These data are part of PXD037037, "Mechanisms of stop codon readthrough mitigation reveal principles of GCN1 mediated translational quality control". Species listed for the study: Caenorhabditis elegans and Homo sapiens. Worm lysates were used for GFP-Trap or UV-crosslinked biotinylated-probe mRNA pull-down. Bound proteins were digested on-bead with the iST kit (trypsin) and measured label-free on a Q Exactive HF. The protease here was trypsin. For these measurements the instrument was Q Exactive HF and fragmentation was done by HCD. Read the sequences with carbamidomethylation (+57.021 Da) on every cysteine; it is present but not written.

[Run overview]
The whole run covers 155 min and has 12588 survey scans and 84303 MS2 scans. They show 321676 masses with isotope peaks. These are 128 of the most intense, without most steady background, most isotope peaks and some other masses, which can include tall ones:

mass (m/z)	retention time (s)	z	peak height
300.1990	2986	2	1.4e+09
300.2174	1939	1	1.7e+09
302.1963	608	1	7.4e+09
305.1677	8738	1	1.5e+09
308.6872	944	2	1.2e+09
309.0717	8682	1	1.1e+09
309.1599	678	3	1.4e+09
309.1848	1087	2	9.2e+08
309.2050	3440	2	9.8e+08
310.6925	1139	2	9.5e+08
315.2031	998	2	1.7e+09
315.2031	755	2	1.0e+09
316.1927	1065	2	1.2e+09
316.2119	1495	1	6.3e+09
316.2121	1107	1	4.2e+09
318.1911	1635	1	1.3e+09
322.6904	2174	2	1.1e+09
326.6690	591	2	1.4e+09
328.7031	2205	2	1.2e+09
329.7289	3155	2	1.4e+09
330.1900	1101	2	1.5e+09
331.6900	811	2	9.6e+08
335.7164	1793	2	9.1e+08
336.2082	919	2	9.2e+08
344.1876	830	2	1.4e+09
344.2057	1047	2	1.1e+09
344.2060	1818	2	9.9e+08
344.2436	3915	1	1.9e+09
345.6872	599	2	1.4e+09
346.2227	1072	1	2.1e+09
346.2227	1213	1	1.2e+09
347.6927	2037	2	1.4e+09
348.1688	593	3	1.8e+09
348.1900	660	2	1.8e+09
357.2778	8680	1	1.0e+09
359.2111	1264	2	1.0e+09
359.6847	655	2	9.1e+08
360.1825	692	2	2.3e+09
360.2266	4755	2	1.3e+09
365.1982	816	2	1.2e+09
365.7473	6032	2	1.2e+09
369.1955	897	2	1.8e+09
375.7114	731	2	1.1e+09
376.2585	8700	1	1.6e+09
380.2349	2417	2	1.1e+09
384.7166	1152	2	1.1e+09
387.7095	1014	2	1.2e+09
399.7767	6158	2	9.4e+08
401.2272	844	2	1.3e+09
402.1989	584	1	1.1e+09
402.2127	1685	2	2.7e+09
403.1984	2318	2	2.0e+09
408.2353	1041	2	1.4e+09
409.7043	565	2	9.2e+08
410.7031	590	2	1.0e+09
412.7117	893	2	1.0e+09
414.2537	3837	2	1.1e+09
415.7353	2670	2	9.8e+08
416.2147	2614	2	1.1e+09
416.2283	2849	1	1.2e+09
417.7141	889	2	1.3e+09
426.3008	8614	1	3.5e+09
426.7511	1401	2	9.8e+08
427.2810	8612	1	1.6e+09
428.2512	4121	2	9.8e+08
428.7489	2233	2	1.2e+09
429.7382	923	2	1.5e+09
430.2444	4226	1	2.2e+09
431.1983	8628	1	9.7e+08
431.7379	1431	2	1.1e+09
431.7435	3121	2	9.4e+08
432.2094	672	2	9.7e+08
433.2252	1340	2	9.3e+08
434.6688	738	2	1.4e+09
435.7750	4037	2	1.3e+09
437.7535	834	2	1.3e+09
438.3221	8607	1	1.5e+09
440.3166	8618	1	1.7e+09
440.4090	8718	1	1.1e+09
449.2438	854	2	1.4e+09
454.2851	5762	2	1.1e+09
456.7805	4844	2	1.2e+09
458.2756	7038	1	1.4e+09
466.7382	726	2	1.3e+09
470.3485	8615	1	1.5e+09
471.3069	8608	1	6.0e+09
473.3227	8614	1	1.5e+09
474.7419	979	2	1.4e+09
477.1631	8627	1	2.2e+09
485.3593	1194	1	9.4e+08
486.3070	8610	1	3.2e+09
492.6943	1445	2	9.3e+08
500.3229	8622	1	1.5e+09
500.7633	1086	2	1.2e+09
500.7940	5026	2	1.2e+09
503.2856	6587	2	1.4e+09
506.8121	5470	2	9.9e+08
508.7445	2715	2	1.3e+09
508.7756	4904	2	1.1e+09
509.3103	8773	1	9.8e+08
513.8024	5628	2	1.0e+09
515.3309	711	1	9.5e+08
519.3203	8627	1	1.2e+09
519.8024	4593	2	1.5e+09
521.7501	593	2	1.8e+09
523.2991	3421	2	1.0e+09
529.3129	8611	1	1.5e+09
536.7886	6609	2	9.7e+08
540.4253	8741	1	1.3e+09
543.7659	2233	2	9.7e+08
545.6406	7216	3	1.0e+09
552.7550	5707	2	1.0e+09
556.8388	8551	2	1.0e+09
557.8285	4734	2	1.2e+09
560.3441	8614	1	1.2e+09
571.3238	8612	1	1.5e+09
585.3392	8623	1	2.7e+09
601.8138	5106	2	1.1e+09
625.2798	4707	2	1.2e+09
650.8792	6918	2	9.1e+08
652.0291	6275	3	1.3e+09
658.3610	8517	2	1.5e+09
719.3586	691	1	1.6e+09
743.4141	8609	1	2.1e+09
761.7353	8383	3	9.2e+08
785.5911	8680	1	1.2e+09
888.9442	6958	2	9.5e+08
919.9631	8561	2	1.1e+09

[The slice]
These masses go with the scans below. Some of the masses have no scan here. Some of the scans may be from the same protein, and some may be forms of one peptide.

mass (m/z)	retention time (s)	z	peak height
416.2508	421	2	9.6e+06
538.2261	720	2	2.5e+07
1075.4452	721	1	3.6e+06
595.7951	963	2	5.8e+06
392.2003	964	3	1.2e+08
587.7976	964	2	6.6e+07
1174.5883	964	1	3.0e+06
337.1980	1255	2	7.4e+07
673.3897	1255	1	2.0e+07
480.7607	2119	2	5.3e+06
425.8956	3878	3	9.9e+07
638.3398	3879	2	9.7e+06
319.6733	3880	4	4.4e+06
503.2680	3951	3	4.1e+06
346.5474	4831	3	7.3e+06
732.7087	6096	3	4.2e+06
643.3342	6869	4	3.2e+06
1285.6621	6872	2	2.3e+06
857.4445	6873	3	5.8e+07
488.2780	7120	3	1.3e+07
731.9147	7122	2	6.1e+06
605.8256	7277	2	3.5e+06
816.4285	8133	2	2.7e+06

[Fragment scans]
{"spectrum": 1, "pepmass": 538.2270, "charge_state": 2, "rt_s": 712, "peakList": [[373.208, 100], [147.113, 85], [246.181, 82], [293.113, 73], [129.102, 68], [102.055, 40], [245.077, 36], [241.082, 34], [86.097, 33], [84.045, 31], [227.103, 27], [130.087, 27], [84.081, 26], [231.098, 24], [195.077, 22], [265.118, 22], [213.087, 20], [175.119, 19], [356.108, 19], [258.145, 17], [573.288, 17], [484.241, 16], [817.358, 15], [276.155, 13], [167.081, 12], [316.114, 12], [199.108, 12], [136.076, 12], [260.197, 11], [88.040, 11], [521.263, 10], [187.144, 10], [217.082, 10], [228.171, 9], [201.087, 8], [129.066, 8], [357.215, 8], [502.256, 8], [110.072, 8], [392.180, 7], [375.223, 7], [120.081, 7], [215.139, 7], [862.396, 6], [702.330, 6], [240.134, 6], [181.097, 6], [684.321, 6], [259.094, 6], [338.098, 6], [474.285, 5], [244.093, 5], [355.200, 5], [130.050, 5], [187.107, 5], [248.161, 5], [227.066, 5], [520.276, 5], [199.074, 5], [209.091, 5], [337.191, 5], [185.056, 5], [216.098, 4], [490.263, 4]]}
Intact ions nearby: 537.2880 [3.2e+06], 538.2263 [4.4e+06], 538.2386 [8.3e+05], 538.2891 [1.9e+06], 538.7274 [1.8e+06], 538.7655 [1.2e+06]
Peak annotations: 373.208 y3, 147.113 y1, 129.102 y1-H2O, 102.055 a1, 241.082 b2-H2O, 84.045 E-H2O immonium, 130.087 y1-NH3, 84.081 K-NH3 immonium, 231.098 a2, 356.108 b3-H2O, 258.145 y2-H2O, 573.288 y5, 484.241 y4-H2O, 817.358 y7, 276.155 y2, 316.114 internal-DEA, 88.040 D immonium, 502.256 y4, 702.330 y6, 684.321 y6-H2O, 259.094 b2, 355.200 y3-H2O
Best candidate: EEDEAEPEK - 0.99
Source protein: Nop domain-containing protein (nol-58, O45012)

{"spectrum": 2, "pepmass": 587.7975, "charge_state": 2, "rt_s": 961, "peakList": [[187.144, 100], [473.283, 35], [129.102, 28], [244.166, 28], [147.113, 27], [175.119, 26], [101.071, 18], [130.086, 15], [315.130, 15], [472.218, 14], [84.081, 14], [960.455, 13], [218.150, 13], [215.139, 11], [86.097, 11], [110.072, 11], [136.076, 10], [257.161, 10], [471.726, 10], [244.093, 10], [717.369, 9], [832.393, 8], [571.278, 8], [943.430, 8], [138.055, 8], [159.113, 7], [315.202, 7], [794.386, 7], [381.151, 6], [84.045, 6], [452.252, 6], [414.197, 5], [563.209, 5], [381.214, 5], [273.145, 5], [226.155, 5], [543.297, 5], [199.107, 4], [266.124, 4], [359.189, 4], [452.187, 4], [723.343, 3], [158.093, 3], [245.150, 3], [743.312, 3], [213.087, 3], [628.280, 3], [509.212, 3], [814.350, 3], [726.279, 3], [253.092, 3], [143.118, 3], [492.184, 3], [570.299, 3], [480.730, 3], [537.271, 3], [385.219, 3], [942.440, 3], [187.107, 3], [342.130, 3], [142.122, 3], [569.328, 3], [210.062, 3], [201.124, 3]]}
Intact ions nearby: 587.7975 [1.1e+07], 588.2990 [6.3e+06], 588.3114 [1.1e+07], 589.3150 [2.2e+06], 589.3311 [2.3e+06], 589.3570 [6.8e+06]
Peak annotations: 187.144 a2, 129.102 y1-H2O, 147.113 y1, 101.071 Q immonium, 130.086 y1-NH3, 472.218 y8-NH3++, 84.081 K-NH3 immonium, 960.455 y8, 218.150 y2, 215.139 b2, 86.097 L/I immonium, 110.072 H immonium, 136.076 Y immonium, 471.726 y8-H2O++, 244.093 internal-QD, 717.369 y6, 832.393 y7, 943.430 y8-NH3, 315.202 a3, 794.386 b7, 381.151 internal-QDH, 84.045 Q-NH3 immonium, 452.252 y4, 381.214 y3, 266.124 internal-HQ, 359.189 y6++, 452.187 internal-DHQA, 723.343 b6, 509.212 internal-QDHQ, 253.092 internal-DH, 480.730 y8++, 537.271 y9++, 942.440 y8-H2O, 201.124 y2-NH3
Best candidate: TIQDHQAYAK - 0.99
Source protein: Nop domain-containing protein (nol-58, O45012)

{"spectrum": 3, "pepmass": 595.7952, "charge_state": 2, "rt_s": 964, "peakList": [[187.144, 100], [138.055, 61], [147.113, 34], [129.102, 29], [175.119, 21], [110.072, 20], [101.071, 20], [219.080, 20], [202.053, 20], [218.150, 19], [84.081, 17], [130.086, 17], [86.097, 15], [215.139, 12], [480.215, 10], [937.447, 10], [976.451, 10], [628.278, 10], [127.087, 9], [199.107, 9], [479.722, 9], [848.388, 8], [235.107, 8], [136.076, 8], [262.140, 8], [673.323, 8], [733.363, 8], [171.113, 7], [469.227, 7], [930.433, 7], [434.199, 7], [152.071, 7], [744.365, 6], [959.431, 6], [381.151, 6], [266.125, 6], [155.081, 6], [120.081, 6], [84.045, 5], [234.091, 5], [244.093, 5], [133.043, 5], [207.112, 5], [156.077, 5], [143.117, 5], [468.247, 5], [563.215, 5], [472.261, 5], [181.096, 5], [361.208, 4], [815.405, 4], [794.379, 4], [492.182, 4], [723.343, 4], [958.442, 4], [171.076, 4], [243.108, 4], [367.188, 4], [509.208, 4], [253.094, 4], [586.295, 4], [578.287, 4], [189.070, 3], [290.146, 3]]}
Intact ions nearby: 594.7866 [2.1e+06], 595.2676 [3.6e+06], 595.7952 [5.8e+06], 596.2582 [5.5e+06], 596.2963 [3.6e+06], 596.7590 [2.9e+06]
Peak annotations: no ion series assigned
Best candidate: none found

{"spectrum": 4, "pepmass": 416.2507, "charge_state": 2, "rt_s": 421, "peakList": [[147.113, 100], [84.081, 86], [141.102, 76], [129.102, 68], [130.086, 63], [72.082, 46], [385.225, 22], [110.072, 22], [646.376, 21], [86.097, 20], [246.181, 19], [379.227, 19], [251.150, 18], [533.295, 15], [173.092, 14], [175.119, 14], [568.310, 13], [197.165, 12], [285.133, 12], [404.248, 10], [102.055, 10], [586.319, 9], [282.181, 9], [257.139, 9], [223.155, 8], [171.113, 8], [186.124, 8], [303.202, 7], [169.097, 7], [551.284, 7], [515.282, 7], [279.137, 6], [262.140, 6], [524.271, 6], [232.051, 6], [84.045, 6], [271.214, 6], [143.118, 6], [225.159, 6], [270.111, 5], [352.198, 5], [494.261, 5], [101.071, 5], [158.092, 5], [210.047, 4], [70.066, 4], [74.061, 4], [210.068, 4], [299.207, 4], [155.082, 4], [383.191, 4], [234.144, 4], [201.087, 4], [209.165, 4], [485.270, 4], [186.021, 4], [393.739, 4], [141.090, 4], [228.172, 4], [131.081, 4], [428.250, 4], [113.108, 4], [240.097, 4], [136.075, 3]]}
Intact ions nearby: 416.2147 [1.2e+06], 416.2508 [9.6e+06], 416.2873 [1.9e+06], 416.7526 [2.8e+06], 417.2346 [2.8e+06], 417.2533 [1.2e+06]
Peak annotations: no ion series assigned
Best candidate: unassigned

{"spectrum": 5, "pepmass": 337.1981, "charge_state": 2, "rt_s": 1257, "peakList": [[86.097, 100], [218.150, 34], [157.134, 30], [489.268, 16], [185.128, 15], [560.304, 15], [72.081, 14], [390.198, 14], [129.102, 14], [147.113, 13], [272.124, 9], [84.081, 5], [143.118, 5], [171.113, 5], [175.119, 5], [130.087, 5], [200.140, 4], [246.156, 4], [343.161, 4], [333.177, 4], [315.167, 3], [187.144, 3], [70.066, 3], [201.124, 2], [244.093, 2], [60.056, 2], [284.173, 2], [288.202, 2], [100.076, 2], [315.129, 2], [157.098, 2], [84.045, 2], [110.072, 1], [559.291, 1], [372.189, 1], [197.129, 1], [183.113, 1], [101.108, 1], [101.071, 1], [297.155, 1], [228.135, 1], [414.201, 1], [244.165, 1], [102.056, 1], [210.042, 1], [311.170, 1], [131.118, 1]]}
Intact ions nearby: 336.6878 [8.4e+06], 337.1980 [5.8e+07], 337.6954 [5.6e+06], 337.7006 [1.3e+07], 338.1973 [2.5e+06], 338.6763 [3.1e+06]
Peak annotations: 86.097 L/I immonium, 218.150 y2, 157.134 a2, 489.268 y5, 185.128 b2, 560.304 y6, 72.081 V immonium, 390.198 y4, 129.102 y1-H2O, 147.113 y1, 272.124 internal-VGD, 84.081 K-NH3 immonium, 143.118 internal-AV-CO, 171.113 internal-AV, 130.087 y1-NH3, 200.140 y2-H2O, 343.161 internal-AVGD, 333.177 y3, 315.167 y3-H2O, 201.124 y2-NH3, 244.093 internal-GDA, 157.098 internal-VG, 372.189 y4-H2O, 101.108 K immonium, 228.135 internal-AVG
Best candidate: LAVGDAK - 0.95
Source protein: Nop domain-containing protein (nol-58, O45012)

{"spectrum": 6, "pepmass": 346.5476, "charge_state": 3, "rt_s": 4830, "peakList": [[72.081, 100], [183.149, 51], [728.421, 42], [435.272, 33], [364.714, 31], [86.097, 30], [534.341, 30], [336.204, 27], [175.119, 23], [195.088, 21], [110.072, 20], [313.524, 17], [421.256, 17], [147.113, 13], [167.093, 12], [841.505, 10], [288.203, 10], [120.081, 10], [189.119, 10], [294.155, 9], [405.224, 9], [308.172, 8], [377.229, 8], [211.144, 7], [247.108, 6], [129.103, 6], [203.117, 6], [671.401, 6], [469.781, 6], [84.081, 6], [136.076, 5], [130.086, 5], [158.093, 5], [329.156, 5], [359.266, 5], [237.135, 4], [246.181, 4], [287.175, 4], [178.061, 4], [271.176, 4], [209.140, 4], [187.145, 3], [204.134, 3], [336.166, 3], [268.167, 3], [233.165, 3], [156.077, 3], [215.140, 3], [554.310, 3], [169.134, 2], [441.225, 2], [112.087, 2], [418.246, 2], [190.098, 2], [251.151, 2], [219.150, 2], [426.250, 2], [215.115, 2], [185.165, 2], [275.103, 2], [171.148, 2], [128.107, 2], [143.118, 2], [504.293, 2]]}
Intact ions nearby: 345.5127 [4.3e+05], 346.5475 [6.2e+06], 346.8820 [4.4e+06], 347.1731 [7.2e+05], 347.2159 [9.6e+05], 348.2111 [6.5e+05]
Peak annotations: 72.081 V immonium, 183.149 internal-PI-CO, 728.421 y6, 435.272 y3, 364.714 y6++, 86.097 L/I immonium, 534.341 y4, 336.204 y5++, 175.119 y1, 195.088 internal-GH, 110.072 H immonium, 313.524 y8+++, 421.256 y7++, 167.093 internal-GH-CO, 841.505 y7, 288.203 y2, 120.081 F immonium, 294.155 internal-GHV, 405.224 internal-PIGH, 308.172 internal-IGH, 211.144 internal-PI, 671.401 y5, 469.781 y8++, 158.093 y1-NH3, 237.135 internal-HV, 271.176 y2-NH3, 209.140 internal-HV-CO, 268.167 internal-PIG, 169.134 a2, 441.225 internal-GHVF, 112.087 R-NH3 immonium, 418.246 y3-NH3, 504.293 b5
Best candidate: VPIGHVFLR - 0.99
Source protein: Peptidase S26 domain-containing protein (immp-1, Q9XVD2)

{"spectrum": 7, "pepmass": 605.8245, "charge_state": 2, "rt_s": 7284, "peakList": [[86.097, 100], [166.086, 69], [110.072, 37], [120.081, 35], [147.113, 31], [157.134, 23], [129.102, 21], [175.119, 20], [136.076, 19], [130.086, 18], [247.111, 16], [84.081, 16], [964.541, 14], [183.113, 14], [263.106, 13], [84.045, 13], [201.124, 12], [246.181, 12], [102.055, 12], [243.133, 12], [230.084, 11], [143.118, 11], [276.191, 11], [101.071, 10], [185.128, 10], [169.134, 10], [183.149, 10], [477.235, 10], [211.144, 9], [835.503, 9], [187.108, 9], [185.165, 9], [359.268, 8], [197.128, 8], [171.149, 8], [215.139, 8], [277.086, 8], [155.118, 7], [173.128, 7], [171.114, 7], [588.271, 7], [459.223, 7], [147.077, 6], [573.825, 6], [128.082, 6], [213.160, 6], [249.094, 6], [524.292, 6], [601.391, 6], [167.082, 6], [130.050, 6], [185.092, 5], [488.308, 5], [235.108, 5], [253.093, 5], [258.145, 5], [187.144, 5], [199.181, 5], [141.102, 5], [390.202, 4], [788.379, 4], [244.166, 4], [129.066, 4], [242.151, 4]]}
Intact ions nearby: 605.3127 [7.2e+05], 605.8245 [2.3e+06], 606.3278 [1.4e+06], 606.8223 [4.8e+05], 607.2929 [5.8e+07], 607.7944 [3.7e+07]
Peak annotations: 86.097 L/I immonium, 120.081 F immonium, 147.113 y1, 129.102 y1-H2O, 130.086 y1-NH3, 247.111 b2, 84.081 K-NH3 immonium, 964.541 y8, 183.113 b2-CH4SO, 84.045 E-H2O immonium, 246.181 y2, 102.055 E immonium, 477.235 internal-ESFL, 835.503 y7, 359.268 y3, 573.825 p-CH4SO++, 601.391 y5, 488.308 y4, 390.202 internal-FLE, 788.379 b7-CH4SO
Best candidate: VM(ox)ESFLEIVK - 0.99
Source protein: Putative UDP-glucuronosyltransferase ugt-47 (ugt-47, Q21706)

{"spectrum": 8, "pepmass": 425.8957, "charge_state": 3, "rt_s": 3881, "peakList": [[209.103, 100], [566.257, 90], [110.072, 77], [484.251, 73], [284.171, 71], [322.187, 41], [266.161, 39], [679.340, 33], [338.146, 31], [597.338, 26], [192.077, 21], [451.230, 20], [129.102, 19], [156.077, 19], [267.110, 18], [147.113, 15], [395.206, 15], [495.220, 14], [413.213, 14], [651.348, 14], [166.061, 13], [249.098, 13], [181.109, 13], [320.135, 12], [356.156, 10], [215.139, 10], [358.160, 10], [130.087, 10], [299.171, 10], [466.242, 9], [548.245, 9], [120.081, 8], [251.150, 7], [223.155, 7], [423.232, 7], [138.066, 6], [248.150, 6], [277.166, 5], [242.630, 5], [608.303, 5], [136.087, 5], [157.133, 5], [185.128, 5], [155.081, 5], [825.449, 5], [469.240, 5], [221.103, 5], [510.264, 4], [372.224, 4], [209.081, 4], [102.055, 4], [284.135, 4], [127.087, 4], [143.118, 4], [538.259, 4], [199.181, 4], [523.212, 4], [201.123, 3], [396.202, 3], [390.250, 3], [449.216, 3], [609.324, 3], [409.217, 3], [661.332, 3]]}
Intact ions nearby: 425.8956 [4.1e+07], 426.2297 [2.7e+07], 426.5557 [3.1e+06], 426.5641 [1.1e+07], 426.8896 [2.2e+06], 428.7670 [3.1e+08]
Peak annotations: 209.103 b2, 566.257 b5, 110.072 H immonium, 484.251 y4, 284.171 y2, 322.187 b3, 266.161 y2-H2O, 679.340 b6, 338.146 internal-AEH, 597.338 y5, 451.230 b4, 129.102 y1-H2O, 267.110 internal-EH, 147.113 y1, 395.206 y3-H2O, 495.220 internal-HIED, 413.213 y3, 651.348 a6, 249.098 internal-EH-H2O, 181.109 a2, 320.135 internal-AEH-H2O, 358.160 internal-IED, 130.087 y1-NH3, 299.171 y5++, 466.242 y4-H2O, 548.245 b5-H2O, 251.150 internal-HI, 223.155 internal-HI-CO, 423.232 b8-H2O++, 242.630 y4++, 157.133 internal-LA-CO, 185.128 internal-LA, 825.449 y7, 469.240 y8-NH3++, 102.055 E immonium, 538.259 a5, 661.332 b6-H2O
Best candidate: AHIEDLLAEHK - 0.99
Source protein: Nop domain-containing protein (nol-58, O45012)

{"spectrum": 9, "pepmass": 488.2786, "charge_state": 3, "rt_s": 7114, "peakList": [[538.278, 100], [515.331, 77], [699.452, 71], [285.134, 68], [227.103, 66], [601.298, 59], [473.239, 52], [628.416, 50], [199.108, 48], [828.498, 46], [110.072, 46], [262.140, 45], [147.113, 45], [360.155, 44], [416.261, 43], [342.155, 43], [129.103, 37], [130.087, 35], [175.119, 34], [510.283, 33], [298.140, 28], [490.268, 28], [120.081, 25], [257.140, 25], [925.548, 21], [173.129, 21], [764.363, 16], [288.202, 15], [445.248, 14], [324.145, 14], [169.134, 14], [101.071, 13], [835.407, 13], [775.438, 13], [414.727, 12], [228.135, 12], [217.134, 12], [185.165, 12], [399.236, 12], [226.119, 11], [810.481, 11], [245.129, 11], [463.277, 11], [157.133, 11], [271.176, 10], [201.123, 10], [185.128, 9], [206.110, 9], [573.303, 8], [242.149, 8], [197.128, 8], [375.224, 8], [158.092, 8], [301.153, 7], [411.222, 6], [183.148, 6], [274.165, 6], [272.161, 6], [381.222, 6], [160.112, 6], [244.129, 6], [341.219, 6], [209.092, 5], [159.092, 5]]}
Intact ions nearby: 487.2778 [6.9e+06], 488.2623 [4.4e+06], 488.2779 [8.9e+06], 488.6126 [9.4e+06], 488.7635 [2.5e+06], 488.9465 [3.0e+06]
Peak annotations: 538.278 b5, 515.331 y4, 699.452 y6, 285.134 b2, 227.103 internal-PE, 628.416 y5, 199.108 internal-PE-CO, 828.498 y7, 110.072 H immonium, 416.261 y3, 342.155 b3, 175.119 y1, 510.283 a5, 298.140 internal-PEA, 120.081 F immonium, 257.140 a2, 925.548 y8, 764.363 b7, 288.202 y2, 324.145 b3-H2O, 169.134 internal-PV-CO, 101.071 Q immonium, 835.407 b8, 228.135 internal-VQ, 399.236 y3-NH3, 810.481 y7-H2O, 463.277 y8++, 157.133 internal-AL-CO, 271.176 y2-NH3, 185.128 internal-AL, 242.149 internal-QI, 197.128 internal-PV, 158.092 y1-NH3, 411.222 internal-PEAL, 341.219 internal-LVQ, 209.092 internal-PE-H2O
Best candidate: HFGPVPEALVQIR - 0.99
Source protein: Peptidase S26 domain-containing protein (immp-1, Q9XVD2)

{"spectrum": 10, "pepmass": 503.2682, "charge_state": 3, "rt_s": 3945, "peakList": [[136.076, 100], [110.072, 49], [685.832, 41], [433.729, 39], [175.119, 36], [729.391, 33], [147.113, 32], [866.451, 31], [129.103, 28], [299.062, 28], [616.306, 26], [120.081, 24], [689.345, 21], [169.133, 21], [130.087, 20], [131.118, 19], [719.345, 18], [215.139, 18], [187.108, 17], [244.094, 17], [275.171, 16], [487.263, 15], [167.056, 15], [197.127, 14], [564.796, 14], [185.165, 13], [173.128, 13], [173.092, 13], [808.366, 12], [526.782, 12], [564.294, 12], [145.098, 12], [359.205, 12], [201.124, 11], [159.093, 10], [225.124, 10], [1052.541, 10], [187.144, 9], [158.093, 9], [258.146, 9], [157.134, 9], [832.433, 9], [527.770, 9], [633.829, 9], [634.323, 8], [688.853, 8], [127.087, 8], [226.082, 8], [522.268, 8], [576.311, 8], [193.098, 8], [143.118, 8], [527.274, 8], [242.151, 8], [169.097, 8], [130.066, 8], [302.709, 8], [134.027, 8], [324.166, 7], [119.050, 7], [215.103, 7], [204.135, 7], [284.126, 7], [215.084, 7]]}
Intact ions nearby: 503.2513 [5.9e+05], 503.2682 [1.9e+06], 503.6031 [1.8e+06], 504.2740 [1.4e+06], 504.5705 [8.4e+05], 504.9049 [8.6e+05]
Peak annotations: 110.072 H immonium, 433.729 y7++, 175.119 y1, 729.391 y6, 866.451 y7, 616.306 y5, 689.345 y12-NH3++, 487.263 y4, 526.782 y9++, 359.205 y3, 225.124 b2-NH3, 1052.541 y9, 158.093 y1-NH3, 633.829 y11++, 688.853 y12-H2O++, 576.311 y10++, 242.151 b2, 324.166 internal-SVH
Best candidate: IQDVSVHIEQPSR - 0.99
Source protein: Conserved oligomeric Golgi complex subunit 1 (cogc-1, G5EE66)

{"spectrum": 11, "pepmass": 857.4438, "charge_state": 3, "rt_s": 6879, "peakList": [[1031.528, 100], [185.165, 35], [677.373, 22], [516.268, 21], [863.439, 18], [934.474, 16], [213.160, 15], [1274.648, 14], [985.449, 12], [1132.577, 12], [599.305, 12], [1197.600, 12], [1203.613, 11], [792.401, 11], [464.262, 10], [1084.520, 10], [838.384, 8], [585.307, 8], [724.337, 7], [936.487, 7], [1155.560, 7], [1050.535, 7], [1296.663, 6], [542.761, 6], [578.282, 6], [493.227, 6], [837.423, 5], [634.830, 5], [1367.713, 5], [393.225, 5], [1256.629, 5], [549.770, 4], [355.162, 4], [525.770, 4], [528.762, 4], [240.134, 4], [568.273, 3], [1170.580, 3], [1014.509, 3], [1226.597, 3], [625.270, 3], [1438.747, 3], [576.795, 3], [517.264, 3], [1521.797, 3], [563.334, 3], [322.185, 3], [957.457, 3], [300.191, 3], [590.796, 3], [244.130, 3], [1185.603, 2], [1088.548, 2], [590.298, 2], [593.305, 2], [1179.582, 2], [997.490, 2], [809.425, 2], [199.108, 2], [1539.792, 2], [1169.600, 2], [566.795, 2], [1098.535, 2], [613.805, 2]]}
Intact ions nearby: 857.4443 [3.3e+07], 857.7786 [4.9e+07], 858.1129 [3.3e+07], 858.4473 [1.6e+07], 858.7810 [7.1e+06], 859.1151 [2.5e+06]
Peak annotations: 1031.528 y10, 185.165 a2, 677.373 y6, 516.268 y10++, 863.439 y8, 934.474 y9, 213.160 b2, 1274.648 y13, 1132.577 y11, 599.305 b11++, 1197.600 b11, 1203.613 y12, 792.401 y7, 464.262 y4, 936.487 b9, 1050.535 b10, 1296.663 b12, 837.423 b8, 1367.713 b13, 393.225 y3, 1256.629 y13-H2O, 355.162 internal-PAAD, 525.770 b10++, 240.134 internal-PAA, 568.273 internal-PAADNV, 1170.580 y23-H2O++, 1014.509 y10-NH3, 1438.747 b14, 563.334 y5, 322.185 y2, 300.191 b3, 590.796 b11-NH3++, 244.130 internal-AAT, 1185.603 y12-H2O, 590.298 b11-H2O++, 593.305 y12-H2O++, 1179.582 y23++, 809.425 a8, 199.108 internal-TP, 1539.792 b15, 1169.600 a11, 566.795 y11++
Best candidate: VISGSQQHVNFVAATPAADNVAAFR - 0.99
Source protein: Cytochrome b-c1 complex subunit Rieske, mitochondrial (isp-1, O44512)

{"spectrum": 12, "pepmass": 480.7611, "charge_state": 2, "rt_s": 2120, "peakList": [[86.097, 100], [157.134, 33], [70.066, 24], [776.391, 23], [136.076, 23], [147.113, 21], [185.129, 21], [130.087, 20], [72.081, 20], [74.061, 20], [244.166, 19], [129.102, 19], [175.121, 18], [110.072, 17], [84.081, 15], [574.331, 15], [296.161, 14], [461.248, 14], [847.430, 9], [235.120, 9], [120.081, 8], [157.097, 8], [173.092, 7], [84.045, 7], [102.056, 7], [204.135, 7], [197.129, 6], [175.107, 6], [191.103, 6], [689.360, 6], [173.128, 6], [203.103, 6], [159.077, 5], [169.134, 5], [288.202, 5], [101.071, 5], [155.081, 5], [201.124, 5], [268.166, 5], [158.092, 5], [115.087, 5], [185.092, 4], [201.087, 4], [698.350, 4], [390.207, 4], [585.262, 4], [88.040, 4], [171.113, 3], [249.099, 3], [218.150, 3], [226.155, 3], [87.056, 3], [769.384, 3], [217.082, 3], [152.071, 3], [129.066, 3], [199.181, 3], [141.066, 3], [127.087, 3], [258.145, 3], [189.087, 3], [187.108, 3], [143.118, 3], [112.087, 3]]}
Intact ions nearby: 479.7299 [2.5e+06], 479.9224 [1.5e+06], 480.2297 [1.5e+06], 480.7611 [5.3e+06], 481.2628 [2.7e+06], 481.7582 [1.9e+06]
Peak annotations: 86.097 L/I immonium, 157.134 a2, 776.391 y7, 185.129 b2, 74.061 T immonium, 244.166 a3, 175.121 y1, 574.331 y5, 461.248 y4, 847.430 y8, 689.360 y6, 159.077 internal-AS, 158.092 y1-NH3, 390.207 y3, 88.040 D immonium, 87.056 N immonium, 141.066 internal-AS-H2O, 112.087 R-NH3 immonium
Best candidate: LASDIANTR - 0.99
Source protein: Conserved oligomeric Golgi complex subunit 1 (cogc-1, G5EE66)

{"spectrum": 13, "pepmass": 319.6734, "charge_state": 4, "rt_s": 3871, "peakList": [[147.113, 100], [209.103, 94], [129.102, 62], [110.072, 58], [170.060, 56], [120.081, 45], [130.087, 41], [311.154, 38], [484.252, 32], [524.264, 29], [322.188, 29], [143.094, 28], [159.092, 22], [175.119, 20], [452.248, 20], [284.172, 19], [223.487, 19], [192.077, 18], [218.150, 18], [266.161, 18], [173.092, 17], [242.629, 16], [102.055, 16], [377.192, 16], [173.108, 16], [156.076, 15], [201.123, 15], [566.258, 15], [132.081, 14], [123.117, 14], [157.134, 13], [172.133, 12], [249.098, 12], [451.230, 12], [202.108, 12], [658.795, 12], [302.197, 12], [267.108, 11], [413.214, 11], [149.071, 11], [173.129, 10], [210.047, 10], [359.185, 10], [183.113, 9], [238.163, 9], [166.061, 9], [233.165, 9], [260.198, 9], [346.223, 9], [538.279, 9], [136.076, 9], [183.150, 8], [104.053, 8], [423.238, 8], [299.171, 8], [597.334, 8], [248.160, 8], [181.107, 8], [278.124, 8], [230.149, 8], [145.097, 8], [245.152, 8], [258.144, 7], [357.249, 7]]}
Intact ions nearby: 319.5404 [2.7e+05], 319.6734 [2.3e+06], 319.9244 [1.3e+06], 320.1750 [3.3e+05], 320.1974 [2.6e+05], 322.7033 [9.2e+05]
The same neutral mass as scan 8, at another charge and at about the same time. Recurring here: that scan's b5, y1, y2, y3, y4, y4++, y5 and y5++.
Peak annotations: 147.113 y1, 209.103 b2, 129.102 y1-H2O, 110.072 H immonium, 130.087 y1-NH3, 484.252 y4, 322.188 b3, 284.172 y2, 266.161 y2-H2O, 242.629 y4++, 102.055 E immonium, 377.192 b10+++, 566.258 b5, 451.230 b4, 413.214 y3, 423.238 a4, 299.171 y5++, 597.334 y5, 181.107 a2
Best candidate: AHIEDLLAEHK - 0.99
Source protein: Nop domain-containing protein (nol-58, O45012)

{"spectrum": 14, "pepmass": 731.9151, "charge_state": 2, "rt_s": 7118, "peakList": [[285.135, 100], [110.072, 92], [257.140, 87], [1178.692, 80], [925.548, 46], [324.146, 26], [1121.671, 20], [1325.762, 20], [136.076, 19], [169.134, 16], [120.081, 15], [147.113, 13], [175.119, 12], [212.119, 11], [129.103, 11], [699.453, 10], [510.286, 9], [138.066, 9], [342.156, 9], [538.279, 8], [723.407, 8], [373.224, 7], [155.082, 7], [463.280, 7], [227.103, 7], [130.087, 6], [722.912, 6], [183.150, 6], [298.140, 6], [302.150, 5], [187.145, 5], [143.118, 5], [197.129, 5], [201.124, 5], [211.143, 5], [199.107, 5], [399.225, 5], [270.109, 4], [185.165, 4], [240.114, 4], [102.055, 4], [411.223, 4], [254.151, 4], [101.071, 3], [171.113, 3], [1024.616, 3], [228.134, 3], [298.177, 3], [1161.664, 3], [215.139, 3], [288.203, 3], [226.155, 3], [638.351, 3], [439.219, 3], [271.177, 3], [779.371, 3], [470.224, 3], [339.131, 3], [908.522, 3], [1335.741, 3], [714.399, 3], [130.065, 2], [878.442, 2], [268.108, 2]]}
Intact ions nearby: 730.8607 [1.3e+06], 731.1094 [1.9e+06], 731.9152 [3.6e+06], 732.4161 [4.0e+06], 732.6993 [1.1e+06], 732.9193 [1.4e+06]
The same neutral mass as scan 9, at another charge and at about the same time. Recurring here: scan 9's b2, b3, b5, y1, y2, y6, y8 and y8++.
Peak annotations: 285.135 b2, 110.072 H immonium, 257.140 a2, 1178.692 y11, 925.548 y8, 324.146 b3-H2O, 1121.671 y10, 1325.762 y12, 169.134 internal-PV-CO, 120.081 F immonium, 175.119 y1, 699.453 y6, 510.286 a5, 342.156 b3, 538.279 b5, 723.407 p-NH3++, 155.082 internal-GP, 463.280 y8++, 227.103 internal-PE, 722.912 p-H2O++, 298.140 internal-PEA, 302.150 internal-FGP, 197.129 internal-PV, 199.107 internal-PE-CO, 102.055 E immonium, 411.223 internal-PEAL, 254.151 internal-GPV, 101.071 Q immonium, 1024.616 y9, 228.134 internal-VQ, 1161.664 y11-NH3, 288.203 y2, 638.351 internal-PEALVQ, 271.177 y2-NH3, 908.522 y8-NH3
Best candidate: HFGPVPEALVQIR - 0.99
Source protein: Peptidase S26 domain-containing protein (immp-1, Q9XVD2)

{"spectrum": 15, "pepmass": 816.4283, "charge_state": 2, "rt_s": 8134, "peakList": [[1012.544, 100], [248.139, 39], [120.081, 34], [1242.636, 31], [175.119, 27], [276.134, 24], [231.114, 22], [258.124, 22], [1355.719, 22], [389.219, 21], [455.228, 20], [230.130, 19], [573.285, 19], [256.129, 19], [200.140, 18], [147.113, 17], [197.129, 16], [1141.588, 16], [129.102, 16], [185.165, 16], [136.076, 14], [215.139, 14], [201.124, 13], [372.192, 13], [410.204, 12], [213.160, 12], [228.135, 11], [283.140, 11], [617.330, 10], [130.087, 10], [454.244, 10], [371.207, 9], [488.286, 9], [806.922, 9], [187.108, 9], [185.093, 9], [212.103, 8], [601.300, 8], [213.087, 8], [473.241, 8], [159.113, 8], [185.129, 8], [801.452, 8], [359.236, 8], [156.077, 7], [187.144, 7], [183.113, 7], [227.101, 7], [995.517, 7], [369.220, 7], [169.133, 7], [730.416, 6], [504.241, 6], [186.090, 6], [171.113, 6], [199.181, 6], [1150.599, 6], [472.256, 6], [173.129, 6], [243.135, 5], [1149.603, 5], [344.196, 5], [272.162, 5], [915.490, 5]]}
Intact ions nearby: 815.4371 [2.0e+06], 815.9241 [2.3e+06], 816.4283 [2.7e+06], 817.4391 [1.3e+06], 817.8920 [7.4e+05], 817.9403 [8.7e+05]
Peak annotations: 1012.544 y9, 248.139 a2, 120.081 F immonium, 1242.636 y11, 175.119 y1, 276.134 b2, 258.124 b2-H2O, 1355.719 y12, 389.219 b3, 197.129 internal-LT-H2O, 1141.588 y10, 215.139 internal-LT, 372.192 b3-NH3, 283.140 internal-PNA, 617.330 y5, 371.207 b3-H2O, 488.286 y4, 806.922 p-H2O++, 212.103 internal-PN, 601.300 b5-H2O, 473.241 b4-NH3, 185.129 internal-AI, 801.452 y7, 359.236 y3, 187.144 internal-LT-CO, 995.517 y9-NH3, 730.416 y6, 186.090 internal-NA, 472.256 b4-H2O, 243.135 internal-IE, 915.490 y8
Best candidate: QFLTEPNAIEEAIR via the M+1 peak - 0.99
Source protein: Putative UDP-glucuronosyltransferase ugt-47 (ugt-47, Q21706)

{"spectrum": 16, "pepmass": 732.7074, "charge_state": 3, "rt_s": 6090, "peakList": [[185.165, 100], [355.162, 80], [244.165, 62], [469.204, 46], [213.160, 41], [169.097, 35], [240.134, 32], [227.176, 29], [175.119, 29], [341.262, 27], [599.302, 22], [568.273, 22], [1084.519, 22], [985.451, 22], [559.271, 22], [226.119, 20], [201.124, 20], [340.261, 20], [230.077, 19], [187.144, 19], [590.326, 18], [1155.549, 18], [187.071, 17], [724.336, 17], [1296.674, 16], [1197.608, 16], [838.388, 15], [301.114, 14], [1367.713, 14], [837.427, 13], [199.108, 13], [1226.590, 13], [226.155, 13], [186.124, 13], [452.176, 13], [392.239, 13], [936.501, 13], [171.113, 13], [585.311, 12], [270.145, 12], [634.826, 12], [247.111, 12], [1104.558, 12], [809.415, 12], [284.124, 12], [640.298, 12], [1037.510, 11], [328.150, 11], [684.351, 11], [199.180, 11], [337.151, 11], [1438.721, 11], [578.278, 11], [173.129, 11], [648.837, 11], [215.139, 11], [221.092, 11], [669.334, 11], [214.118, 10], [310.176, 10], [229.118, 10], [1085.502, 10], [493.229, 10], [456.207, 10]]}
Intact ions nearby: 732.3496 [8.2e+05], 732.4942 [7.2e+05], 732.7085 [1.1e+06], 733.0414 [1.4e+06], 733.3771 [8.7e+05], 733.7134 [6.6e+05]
Against scan 11, this peptide measures about 374.21 Da lighter. Recurring here: that scan's b2, b8, b9, b11, b11++, b12, b13 and b14.
Peak annotations: 185.165 a2, 355.162 internal-PAAD, 469.204 internal-PAADN, 213.160 b2, 240.134 internal-PAA, 599.302 b11++, 568.273 internal-PAADNV, 1296.674 b12, 1197.608 b11, 301.114 internal-ADN, 1367.713 b13, 837.427 b8, 936.501 b9, 171.113 y2-H2O, 270.145 internal-ATP, 640.298 y7-NH3, 684.351 b13++, 1438.721 b14, 648.837 b12++
Best candidate: VISGSQQHVNFVAATPAADNVA - 0.80; another sequence or form - 0.20
Source protein: Cytochrome b-c1 complex subunit Rieske, mitochondrial (isp-1, O44512), if the peptide is right

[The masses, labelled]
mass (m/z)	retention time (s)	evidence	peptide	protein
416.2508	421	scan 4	unlabelled	-
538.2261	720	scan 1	EEDEAEPEK	nol-58
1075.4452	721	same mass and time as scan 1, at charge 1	EEDEAEPEK	nol-58
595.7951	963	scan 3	unlabelled	-
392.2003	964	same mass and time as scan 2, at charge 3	TIQDHQAYAK	nol-58
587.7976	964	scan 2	TIQDHQAYAK	nol-58
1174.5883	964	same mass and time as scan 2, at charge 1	TIQDHQAYAK	nol-58
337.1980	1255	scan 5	LAVGDAK	nol-58
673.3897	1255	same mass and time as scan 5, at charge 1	LAVGDAK	nol-58
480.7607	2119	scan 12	LASDIANTR	cogc-1
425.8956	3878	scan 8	AHIEDLLAEHK	nol-58
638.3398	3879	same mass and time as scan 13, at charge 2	AHIEDLLAEHK	nol-58
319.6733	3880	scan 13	AHIEDLLAEHK	nol-58
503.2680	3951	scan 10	IQDVSVHIEQPSR	cogc-1
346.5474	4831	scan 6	VPIGHVFLR	immp-1
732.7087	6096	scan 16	VISGSQQHVNFVAATPAADNVA (uncertain)	isp-1, if the peptide is right
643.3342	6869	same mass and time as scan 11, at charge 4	VISGSQQHVNFVAATPAADNVAAFR	isp-1
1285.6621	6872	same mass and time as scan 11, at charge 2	VISGSQQHVNFVAATPAADNVAAFR	isp-1
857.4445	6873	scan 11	VISGSQQHVNFVAATPAADNVAAFR	isp-1
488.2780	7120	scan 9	HFGPVPEALVQIR	immp-1
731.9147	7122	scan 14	HFGPVPEALVQIR	immp-1
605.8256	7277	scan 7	VM(ox)ESFLEIVK	ugt-47
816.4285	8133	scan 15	QFLTEPNAIEEAIR via the M+1 peak	ugt-47

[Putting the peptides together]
- Scans 1, 2, 5, 8 and 13: 4 peptides of Nop domain-containing protein (nol-58, O45012). These scans cover residues 86-92, 120-130, 195-204 and 460-468 of its 487 residues.
- Scans 6, 9 and 14: 2 peptides of Peptidase S26 domain-containing protein (immp-1, Q9XVD2). These scans cover residues 104-112 and 124-136 of its 165 residues.
- Scans 7 and 15: 2 peptides of Putative UDP-glucuronosyltransferase ugt-47 (ugt-47, Q21706). These scans cover residues 316-325 and 421-434 of its 536 residues.
- Scans 10 and 12: 2 peptides of Conserved oligomeric Golgi complex subunit 1 (cogc-1, G5EE66). These scans cover residues 61-69 and 716-728 of its 787 residues.